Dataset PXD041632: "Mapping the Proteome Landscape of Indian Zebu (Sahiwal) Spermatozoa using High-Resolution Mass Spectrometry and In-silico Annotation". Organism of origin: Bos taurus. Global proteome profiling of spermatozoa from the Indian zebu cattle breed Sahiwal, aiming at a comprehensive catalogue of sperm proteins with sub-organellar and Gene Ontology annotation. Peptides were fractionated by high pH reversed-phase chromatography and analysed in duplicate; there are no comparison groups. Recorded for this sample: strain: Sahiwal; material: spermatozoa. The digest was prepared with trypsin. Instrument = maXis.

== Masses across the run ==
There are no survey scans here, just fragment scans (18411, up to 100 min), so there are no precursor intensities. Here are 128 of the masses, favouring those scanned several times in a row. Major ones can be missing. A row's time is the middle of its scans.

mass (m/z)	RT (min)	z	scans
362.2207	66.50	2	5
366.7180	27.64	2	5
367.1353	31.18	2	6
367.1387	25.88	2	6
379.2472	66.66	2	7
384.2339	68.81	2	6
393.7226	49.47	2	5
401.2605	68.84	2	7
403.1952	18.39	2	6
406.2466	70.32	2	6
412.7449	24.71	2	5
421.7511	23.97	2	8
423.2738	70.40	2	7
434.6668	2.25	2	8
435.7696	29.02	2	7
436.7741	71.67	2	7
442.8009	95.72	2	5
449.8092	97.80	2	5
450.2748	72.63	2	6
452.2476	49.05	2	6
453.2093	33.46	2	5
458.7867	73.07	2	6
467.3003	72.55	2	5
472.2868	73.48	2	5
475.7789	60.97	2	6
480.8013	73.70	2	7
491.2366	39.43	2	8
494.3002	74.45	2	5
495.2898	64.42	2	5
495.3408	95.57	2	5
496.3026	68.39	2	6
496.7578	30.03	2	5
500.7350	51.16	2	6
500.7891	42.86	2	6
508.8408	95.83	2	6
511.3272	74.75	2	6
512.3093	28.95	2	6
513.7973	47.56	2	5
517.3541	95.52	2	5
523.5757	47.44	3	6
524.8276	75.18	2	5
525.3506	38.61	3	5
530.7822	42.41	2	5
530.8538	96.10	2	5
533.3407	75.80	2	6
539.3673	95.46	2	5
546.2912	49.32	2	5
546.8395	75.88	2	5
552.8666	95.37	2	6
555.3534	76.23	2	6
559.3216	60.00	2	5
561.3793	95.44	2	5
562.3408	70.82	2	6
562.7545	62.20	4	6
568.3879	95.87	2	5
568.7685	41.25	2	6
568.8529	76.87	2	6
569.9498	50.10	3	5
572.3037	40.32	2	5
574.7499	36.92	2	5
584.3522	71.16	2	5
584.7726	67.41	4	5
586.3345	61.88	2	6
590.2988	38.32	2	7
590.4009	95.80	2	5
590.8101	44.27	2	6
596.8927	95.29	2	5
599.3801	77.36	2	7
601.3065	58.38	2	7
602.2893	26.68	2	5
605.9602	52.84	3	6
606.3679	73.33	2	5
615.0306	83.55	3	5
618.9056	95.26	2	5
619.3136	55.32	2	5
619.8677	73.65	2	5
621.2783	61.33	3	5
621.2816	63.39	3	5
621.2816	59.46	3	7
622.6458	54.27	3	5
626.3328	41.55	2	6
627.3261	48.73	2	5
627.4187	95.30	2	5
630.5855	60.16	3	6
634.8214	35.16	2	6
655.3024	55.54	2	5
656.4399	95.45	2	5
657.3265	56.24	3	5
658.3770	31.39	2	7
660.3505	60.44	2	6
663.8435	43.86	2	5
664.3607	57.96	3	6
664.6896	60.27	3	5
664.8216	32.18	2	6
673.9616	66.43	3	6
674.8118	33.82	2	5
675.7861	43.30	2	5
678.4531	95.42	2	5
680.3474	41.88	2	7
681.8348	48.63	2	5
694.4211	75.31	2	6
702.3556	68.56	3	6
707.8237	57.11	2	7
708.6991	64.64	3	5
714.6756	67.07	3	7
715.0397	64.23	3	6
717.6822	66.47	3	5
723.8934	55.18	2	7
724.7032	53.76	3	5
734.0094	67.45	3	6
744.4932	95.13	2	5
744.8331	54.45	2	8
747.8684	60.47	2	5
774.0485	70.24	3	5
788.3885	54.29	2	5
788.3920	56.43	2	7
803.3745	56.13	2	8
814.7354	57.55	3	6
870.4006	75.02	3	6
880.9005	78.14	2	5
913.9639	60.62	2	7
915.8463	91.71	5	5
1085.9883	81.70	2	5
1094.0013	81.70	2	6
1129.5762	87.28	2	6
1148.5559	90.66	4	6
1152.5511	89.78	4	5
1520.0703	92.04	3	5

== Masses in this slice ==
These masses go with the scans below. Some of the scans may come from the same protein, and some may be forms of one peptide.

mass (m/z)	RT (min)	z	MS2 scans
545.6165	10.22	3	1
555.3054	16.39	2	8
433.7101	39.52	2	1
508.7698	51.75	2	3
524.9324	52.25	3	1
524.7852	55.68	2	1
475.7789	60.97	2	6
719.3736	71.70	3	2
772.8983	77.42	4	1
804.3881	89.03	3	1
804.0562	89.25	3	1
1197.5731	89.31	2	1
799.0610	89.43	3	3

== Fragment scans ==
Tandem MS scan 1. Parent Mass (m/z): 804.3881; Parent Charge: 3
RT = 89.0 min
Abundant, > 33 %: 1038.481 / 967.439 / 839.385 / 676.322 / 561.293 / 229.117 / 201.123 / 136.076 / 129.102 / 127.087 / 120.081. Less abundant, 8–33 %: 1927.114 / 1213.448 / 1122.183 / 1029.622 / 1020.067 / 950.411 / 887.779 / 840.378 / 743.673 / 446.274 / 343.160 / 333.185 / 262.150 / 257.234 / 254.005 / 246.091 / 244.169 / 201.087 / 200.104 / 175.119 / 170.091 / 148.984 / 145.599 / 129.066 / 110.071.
Suggested sequence: DLNM(+15.99)DNIVAEIKAQYDDIASR selected as M+1 [probable] / DLNM(+15.99)DN(+0.98)IVAEIKAQYDDIASR [outside chance]
Deamidation and a 13C precursor both add about 1 Da.
Protein: Keratin, type II cuticular Hb1 (KRT81, Q148H4) (or a close relative)
Peak assignments, taking the likeliest candidate: 136.076 is imm. Y, 175.119 is y1, 200.104 is int. AQ, 201.087 is int. AE, 201.123 is a2, 229.117 is b2, 262.150 is y2, 333.185 is y3, 343.160 is b3, 446.274 is y4, 561.293 is y5, 676.322 is y6, 839.385 is y7, 950.411 is y8-NH3, 967.439 is y8, 1038.481 is y9

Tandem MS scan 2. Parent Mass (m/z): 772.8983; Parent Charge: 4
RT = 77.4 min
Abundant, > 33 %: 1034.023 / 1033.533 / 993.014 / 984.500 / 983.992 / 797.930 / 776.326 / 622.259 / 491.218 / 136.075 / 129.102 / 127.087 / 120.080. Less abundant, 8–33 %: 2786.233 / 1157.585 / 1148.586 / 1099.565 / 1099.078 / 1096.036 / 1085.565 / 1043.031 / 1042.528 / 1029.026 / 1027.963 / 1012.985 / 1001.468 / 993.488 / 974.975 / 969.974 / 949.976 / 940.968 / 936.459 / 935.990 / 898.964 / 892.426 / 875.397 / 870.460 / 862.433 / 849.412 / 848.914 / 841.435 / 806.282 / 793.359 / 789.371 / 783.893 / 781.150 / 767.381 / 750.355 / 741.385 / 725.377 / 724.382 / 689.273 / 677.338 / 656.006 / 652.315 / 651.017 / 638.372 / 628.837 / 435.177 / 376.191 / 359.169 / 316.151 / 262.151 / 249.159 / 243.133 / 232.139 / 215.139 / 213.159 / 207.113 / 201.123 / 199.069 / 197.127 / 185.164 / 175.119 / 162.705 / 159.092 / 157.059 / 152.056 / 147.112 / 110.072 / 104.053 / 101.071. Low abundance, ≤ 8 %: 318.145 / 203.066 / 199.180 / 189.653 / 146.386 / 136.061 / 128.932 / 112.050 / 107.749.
Suggested sequence: LYEEEIRVLQAHISDTSVIVK(+43.01)MDNSR [probable]
Protein: Keratin, type II cuticular Hb1 (KRT81, Q148H4) (or a close relative)
Peak assignments: 101.071 is imm. Q, 104.053 is imm. M, 110.072 is imm. H, 136.075 is imm. Y, 175.119 is y1, 185.164 is int. VL-CO, 201.123 is int. IS, 203.066 is int. SD, 213.159 is int. VL, 215.139 is int. EI-CO, 243.133 is int. EI, 249.159 is a2, 262.151 is y2, 316.151 is int. ISD, 359.169 is y3-NH3, 376.191 is y3, 491.218 is y4, 622.259 is y5, 628.837 is b10-NH3²⁺, 741.385 is b12²⁺, 776.326 is y6-NH3, 793.359 is y6, 797.930 is b13²⁺, 841.435 is b14²⁺, 875.397 is y7-NH3, 892.426 is y7, 898.964 is b15²⁺, 940.968 is b16-NH3²⁺, 983.992 is b17-H2O²⁺, 984.500 is b17-NH3²⁺, 993.014 is b17²⁺, 1029.026 is y18²⁺, 1033.533 is b18-H2O²⁺, 1034.023 is b18-NH3²⁺, 1042.528 is b18²⁺, 1043.031 is b18²⁺ isotope, 1099.078 is b19²⁺

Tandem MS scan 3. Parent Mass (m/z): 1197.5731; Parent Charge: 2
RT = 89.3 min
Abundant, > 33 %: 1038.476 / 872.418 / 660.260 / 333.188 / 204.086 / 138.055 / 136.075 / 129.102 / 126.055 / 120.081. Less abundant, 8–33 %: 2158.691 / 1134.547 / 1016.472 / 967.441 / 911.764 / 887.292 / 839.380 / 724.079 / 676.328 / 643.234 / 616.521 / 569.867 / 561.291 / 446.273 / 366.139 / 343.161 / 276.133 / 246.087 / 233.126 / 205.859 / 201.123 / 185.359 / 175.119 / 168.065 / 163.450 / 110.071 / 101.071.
Suggested sequence: DLNMDNIVAEIKAQYDDIASR [probable]
Protein: Keratin, type II cuticular Hb1 (KRT81, Q148H4) (or a close relative)
Peak assignments: 101.071 is imm. Q, 136.075 is imm. Y, 175.119 is y1, 201.123 is a2, 333.188 is y3, 343.161 is b3, 446.273 is y4, 561.291 is y5, 676.328 is y6, 839.380 is y7, 967.441 is y8, 1038.476 is y9

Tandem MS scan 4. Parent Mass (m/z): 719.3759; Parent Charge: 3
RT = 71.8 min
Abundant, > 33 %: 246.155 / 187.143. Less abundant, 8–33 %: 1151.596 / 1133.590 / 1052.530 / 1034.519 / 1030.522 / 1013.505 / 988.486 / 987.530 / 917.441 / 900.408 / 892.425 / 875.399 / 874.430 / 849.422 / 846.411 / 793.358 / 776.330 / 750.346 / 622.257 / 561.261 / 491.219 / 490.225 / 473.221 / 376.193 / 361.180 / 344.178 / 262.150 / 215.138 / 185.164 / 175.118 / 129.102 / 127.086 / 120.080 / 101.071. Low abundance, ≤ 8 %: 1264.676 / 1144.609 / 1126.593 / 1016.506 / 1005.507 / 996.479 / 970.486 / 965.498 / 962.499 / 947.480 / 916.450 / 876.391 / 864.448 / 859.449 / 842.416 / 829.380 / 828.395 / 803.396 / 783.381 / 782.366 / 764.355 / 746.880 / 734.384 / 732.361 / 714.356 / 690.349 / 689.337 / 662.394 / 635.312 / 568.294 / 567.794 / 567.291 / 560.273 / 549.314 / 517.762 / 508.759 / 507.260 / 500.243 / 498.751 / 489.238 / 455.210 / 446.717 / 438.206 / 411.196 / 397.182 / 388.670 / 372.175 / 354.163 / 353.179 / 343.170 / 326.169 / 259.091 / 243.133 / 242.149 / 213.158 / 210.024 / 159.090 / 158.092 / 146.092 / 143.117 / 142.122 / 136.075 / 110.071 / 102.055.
Against scan 2, the neutral mass is about 932.46 Da lighter. The peaks in common include scan 2's y1, y2, y3, y4, y5, y6 and y7.
Suggested sequence: VLQAHISDTSVIVK(+43.01)MDNSR [probable]
Protein: Keratin, type II cuticular Hb1 (KRT81, Q148H4) (or a close relative)
Peak assignments: 101.071 is imm. Q, 110.071 is imm. H, 158.092 is y1-NH3, 175.118 is y1, 185.164 is a2, 213.158 is b2, 262.150 is y2, 376.193 is y3, 388.670 is y6-NH3²⁺, 397.182 is y6²⁺, 438.206 is y7-NH3²⁺, 446.717 is y7²⁺, 491.219 is y4, 517.762 is b10-H2O²⁺, 549.314 is b5, 567.291 is b11-H2O²⁺, 567.794 is b11-NH3²⁺, 568.294 is b11-NH3²⁺ isotope, 622.257 is y5, 662.394 is b6, 776.330 is y6-NH3, 793.358 is y6, 864.448 is b8, 875.399 is y7-NH3, 892.425 is y7, 947.480 is b9-H2O, 965.498 is b9, 988.486 is y8-NH3, 1005.507 is y8, 1034.519 is b10-H2O, 1052.530 is b10, 1133.590 is b11-H2O, 1151.596 is b11, 1264.676 is b12

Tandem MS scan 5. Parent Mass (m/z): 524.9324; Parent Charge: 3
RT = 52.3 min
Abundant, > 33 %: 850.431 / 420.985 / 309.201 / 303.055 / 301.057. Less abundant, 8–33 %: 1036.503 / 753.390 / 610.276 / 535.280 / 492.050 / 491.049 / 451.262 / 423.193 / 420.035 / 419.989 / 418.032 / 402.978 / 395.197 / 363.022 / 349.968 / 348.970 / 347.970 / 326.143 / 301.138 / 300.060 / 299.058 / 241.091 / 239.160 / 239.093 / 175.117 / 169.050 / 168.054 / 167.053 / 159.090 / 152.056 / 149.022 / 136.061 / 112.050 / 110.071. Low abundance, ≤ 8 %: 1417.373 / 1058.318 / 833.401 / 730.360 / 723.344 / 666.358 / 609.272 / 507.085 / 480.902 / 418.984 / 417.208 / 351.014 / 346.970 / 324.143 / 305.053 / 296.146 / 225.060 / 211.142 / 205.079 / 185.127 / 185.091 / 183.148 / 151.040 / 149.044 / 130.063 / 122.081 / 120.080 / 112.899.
Suggested sequence: LPSTHWPSNTIYR selected as M+1 [secure]
Protein: Ciliary microtubule inner protein 2A (CIMIP2A, G3X6E2)
Peak assignments: 110.071 is imm. H, 159.090 is imm. W, 175.117 is y1, 183.148 is a2, 211.142 is b2, 417.208 is y7-NH3²⁺, 451.262 is y3, 535.280 is y4-NH3, 666.358 is y5, 753.390 is y6, 833.401 is y7-NH3, 850.431 is y7, 1036.503 is y8

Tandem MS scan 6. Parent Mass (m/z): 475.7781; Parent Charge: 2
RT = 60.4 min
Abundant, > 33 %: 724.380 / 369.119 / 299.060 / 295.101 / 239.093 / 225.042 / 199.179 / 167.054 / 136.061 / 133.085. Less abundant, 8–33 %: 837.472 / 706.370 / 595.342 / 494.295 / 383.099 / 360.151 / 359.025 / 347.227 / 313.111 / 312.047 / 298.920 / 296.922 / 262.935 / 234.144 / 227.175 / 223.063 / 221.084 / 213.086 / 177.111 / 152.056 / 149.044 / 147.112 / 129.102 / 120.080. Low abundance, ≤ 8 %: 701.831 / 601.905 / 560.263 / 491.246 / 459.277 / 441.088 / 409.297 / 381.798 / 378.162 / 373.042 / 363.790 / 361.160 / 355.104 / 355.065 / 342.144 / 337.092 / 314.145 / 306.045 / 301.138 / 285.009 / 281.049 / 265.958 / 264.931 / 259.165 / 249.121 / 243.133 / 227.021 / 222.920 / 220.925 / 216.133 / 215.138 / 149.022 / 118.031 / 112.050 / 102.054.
Suggested sequence: LLETFLSK [secure]
Protein: Caltrin (PYY2, P06833)
Peak assignments: 102.054 is imm. E, 120.080 is imm. F, 129.102 is y1-H2O, 147.112 is y1, 199.179 is a2, 216.133 is y2-H2O, 227.175 is b2, 234.144 is y2, 347.227 is y3, 360.151 is int. ETF-H2O, 378.162 is int. ETF, 491.246 is int. LETF, 494.295 is y4, 595.342 is y5, 706.370 is y6-H2O, 724.380 is y6, 837.472 is y7

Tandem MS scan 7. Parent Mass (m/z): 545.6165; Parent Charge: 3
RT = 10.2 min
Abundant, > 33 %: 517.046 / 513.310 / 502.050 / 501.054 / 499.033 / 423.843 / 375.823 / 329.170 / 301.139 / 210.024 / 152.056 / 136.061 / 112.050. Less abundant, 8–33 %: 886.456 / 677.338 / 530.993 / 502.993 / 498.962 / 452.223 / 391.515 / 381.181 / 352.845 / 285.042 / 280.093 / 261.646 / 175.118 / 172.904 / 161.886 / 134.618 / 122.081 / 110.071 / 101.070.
Suggested sequence: ATAHAPQASGTQPQLR selected as M+1 [probable]
Protein: Sperm acrosome associated 9 (SPACA9, F6S0F4)
Peak assignments: 101.070 is imm. Q, 110.071 is imm. H, 175.118 is y1, 381.181 is b4, 452.223 is b5, 513.310 is y4, 677.338 is b7

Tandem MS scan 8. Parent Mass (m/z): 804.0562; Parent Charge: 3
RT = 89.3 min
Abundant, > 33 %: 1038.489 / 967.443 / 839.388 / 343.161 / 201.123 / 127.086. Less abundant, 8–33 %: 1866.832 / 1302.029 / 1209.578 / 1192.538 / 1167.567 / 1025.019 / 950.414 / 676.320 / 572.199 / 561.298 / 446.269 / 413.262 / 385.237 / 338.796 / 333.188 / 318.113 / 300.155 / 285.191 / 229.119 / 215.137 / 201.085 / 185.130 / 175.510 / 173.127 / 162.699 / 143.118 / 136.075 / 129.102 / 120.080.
Compared with scan 3, the neutral mass is about 16.02 Da heavier. Recurring here: that scan's b3, y3, y4, y5, y6, y7, y8 and y9.
Suggested sequence: DLNM(+15.99)DNIVAEIKAQYDDIASR [probable]
Protein: Keratin, type II cuticular Hb1 (KRT81, Q148H4) (or a close relative)
Peak assignments: 136.075 is imm. Y, 201.085 is int. AE, 201.123 is a2, 229.119 is b2, 300.155 is int. VAE, 333.188 is y3, 343.161 is b3, 446.269 is y4, 561.298 is y5, 676.320 is y6, 839.388 is y7, 950.414 is y8-NH3, 967.443 is y8, 1038.489 is y9

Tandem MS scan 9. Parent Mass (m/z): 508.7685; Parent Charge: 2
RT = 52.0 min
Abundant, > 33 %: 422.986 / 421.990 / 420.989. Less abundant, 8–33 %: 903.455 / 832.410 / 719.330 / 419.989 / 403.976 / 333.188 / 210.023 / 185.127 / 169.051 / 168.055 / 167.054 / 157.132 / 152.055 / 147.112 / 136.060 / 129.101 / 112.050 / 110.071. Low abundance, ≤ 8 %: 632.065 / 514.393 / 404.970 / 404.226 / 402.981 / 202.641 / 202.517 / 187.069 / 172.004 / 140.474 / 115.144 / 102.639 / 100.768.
Suggested sequence: LALGEEAWK [secure]
Protein: Ciliary microtubule inner protein 2A (CIMIP2A, G3X6E2)
Peak assignments: 129.101 is y1-H2O, 147.112 is y1, 157.132 is a2, 185.127 is b2, 333.188 is y2, 404.226 is y3, 719.330 is y6, 832.410 is y7, 903.455 is y8

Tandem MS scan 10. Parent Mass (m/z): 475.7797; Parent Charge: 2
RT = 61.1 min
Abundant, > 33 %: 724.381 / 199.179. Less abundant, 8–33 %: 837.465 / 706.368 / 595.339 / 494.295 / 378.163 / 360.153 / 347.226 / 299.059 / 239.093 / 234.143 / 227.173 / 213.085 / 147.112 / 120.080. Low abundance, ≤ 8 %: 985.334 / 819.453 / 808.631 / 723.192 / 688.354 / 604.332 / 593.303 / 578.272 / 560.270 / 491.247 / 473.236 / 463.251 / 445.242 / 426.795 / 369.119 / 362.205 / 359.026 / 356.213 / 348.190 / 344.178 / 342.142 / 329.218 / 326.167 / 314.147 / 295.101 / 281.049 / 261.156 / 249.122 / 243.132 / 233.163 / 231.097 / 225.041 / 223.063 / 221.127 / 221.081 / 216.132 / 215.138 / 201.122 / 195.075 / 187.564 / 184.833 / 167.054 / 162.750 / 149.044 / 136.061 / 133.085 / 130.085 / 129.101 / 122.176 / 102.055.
The same precursor as scan 6. Recurring here: scan 6's b2, y1, y2, y3, y4, y5, y6 and y7.
Suggested sequence: LLETFLSK [secure]
Protein: Caltrin (PYY2, P06833)
Peak assignments: 102.055 is imm. E, 120.080 is imm. F, 129.101 is y1-H2O, 130.085 is y1-NH3, 147.112 is y1, 199.179 is a2, 201.122 is int. LS, 213.085 is int. ET-H2O, 215.138 is int. LE-CO, 216.132 is y2-H2O, 221.127 is int. TF-CO, 227.173 is b2, 231.097 is int. ET, 233.163 is int. FL-CO, 234.143 is y2, 243.132 is int. LE, 249.122 is int. TF, 261.156 is int. FL, 326.167 is int. LET-H2O, 329.218 is y3-H2O, 344.178 is int. LET, 347.226 is y3, 348.190 is int. FLS, 356.213 is b3, 360.153 is int. ETF-H2O, 362.205 is int. TFL, 378.163 is int. ETF, 491.247 is int. LETF, 494.295 is y4, 595.339 is y5, 604.332 is b5, 706.368 is y6-H2O, 724.381 is y6, 819.453 is y7-H2O, 837.465 is y7

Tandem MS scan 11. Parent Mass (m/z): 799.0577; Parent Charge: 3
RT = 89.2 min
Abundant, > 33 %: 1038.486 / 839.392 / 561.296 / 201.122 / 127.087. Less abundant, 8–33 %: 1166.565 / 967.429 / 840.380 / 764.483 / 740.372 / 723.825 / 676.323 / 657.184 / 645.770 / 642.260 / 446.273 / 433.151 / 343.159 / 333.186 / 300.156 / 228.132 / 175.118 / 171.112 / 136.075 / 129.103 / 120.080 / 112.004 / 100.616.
Suggested sequence: DLNMDNIVAEIKAQYDDIASR selected as M+1 [probable] / DLNMDN(+0.98)IVAEIKAQYDDIASR [outside chance]
Deamidation and a 13C precursor both add about 1 Da.
Protein: Keratin, type II cuticular Hb1 (KRT81, Q148H4) (or a close relative)
Peak assignments, taking the likeliest candidate: 136.075 is imm. Y, 171.112 is int. VA, 175.118 is y1, 201.122 is a2, 228.132 is int. LN, 300.156 is int. VAE, 333.186 is y3, 343.159 is b3, 446.273 is y4, 561.296 is y5, 676.323 is y6, 740.372 is y13²⁺, 839.392 is y7, 1038.486 is y9, 1166.565 is y10

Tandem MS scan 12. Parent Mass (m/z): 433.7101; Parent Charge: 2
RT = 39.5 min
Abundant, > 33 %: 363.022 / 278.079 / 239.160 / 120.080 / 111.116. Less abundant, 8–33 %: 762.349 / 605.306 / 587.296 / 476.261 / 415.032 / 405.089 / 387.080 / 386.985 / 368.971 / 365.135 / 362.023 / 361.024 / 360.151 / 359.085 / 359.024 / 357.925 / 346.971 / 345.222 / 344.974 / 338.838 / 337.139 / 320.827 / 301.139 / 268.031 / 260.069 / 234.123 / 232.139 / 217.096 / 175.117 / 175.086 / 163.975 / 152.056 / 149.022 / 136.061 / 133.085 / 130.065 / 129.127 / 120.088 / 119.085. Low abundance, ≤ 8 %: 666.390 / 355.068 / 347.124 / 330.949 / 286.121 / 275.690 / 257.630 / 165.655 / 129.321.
Suggested sequence: NFEMLGR [secure]
Protein: Ciliary microtubule inner protein 2A (CIMIP2A, G3X6E2)
Peak assignments: 120.080 is imm. F, 175.117 is y1, 232.139 is y2, 234.123 is a2, 345.222 is y3, 476.261 is y4, 587.296 is y5-H2O, 605.306 is y5

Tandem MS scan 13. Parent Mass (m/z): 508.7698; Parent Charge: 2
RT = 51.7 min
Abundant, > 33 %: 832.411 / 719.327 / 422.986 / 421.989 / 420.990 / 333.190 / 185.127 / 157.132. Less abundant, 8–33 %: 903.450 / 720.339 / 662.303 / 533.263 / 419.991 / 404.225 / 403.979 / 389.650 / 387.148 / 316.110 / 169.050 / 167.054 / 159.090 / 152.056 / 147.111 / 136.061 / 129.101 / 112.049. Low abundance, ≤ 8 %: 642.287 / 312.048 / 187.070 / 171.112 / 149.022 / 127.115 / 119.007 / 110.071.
Same precursor as scan 9 and at about the same time. Recurring here: scan 9's b2, y1, y2, y3, y6, y7 and y8.
Suggested sequence: LALGEEAWK [secure]
Protein: Ciliary microtubule inner protein 2A (CIMIP2A, G3X6E2)
Peak assignments: 129.101 is y1-H2O, 147.111 is y1, 157.132 is a2, 159.090 is imm. W, 171.112 is int. LG, 185.127 is b2, 187.070 is int. GE, 316.110 is int. GEE, 333.190 is y2, 387.148 is int. GEEA, 404.225 is y3, 533.263 is y4, 662.303 is y5, 719.327 is y6, 832.411 is y7, 903.450 is y8

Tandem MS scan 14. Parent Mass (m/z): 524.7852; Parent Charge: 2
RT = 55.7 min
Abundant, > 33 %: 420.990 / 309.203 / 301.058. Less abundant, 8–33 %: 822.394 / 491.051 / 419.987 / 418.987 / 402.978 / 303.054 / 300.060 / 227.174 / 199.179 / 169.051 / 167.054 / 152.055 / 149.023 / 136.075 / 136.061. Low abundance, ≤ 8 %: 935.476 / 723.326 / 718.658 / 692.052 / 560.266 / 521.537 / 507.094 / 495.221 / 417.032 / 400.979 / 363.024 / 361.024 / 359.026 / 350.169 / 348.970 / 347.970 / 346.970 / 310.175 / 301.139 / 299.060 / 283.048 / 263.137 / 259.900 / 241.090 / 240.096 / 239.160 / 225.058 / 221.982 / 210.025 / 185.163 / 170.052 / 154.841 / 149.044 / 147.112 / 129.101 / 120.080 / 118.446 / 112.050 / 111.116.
Suggested sequence: LLVYSYYK [secure]
Protein: Diazepam-binding inhibitor-like 5 (DBIL5, Q9MZG3)
Peak assignments: 129.101 is y1-H2O, 136.075 is imm. Y, 147.112 is y1, 199.179 is a2, 227.174 is b2, 310.175 is y2, 560.266 is y4, 723.326 is y5, 822.394 is y6, 935.476 is y7

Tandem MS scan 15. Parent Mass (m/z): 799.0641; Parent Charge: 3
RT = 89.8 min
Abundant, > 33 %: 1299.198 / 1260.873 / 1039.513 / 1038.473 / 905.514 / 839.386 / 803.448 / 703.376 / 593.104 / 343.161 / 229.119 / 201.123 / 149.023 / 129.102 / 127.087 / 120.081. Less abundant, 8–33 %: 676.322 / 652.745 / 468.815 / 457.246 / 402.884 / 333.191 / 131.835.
Suggested sequence: DLNMDNIVAEIKAQYDDIASR selected as M+1 [probable] / DLNMDN(+0.98)IVAEIKAQYDDIASR [outside chance]
Deamidation and a 13C precursor both add about 1 Da.
Protein: Keratin, type II cuticular Hb1 (KRT81, Q148H4) (or a close relative)
Peak assignments, taking the likeliest candidate: 201.123 is a2, 229.119 is b2, 333.191 is y3, 343.161 is b3, 676.322 is y6, 839.386 is y7, 1038.473 is y9

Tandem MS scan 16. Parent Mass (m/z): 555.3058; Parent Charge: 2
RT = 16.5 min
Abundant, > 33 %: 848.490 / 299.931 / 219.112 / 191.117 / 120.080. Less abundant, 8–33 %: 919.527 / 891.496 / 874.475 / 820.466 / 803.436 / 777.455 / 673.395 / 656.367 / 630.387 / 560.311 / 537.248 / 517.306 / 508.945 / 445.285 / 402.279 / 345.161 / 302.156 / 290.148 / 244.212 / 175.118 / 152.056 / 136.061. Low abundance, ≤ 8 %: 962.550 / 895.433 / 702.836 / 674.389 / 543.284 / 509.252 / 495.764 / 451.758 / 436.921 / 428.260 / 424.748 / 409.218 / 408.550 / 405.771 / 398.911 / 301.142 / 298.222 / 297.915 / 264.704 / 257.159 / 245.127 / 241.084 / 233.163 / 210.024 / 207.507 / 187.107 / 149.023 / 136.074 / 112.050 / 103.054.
Suggested sequence: FAAFIDK(+43.01)VR [probable]
Protein: Keratin, type II cuticular Hb1 (KRT81, Q148H4) (or a close relative)
Peak assignments: 120.080 is imm. F, 175.118 is y1, 191.117 is a2, 219.112 is b2, 257.159 is y2-NH3, 290.148 is b3, 428.260 is y3-NH3, 445.285 is y3, 543.284 is y4-NH3, 560.311 is y4, 656.367 is y5-NH3, 673.395 is y5, 803.436 is y6-NH3, 820.466 is y6, 874.475 is y7-NH3, 891.496 is y7

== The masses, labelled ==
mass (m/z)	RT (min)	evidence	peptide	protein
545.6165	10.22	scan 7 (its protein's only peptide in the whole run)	ATAHAPQASGTQPQLR selected as M+1	SPACA9 (rests on one peptide)
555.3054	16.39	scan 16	FAAFIDK(+43.01)VR	KRT81 (or a close relative)
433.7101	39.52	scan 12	NFEMLGR	CIMIP2A
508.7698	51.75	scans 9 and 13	LALGEEAWK	CIMIP2A
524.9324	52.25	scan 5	LPSTHWPSNTIYR selected as M+1	CIMIP2A
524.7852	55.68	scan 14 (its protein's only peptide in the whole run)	LLVYSYYK	DBIL5 (rests on one peptide)
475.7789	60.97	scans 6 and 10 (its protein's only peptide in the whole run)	LLETFLSK	PYY2 (rests on one peptide)
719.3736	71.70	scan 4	VLQAHISDTSVIVK(+43.01)MDNSR	KRT81 (or a close relative)
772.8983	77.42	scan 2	LYEEEIRVLQAHISDTSVIVK(+43.01)MDNSR	KRT81 (or a close relative)
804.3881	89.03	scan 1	DLNM(+15.99)DNIVAEIKAQYDDIASR selected as M+1	KRT81 (or a close relative)
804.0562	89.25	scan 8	DLNM(+15.99)DNIVAEIKAQYDDIASR	KRT81 (or a close relative)
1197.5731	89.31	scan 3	DLNMDNIVAEIKAQYDDIASR	KRT81 (or a close relative)
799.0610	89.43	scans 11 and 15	DLNMDNIVAEIKAQYDDIASR selected as M+1	KRT81 (or a close relative)

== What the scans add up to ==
- Scans 1, 2, 3, 4, 8, 11, 15 and 16: 4 peptides of Keratin, type II cuticular Hb1 (KRT81, Q148H4). These scans cover residues 117-125 and 242-288 of its 500 residues. 1 of the peptides could also come from a close relative.
- Scans 5, 9, 12 and 13: 3 peptides of Ciliary microtubule inner protein 2A (CIMIP2A, G3X6E2). These scans cover residues 97-103, 157-165 and 266-278 of its 320 residues.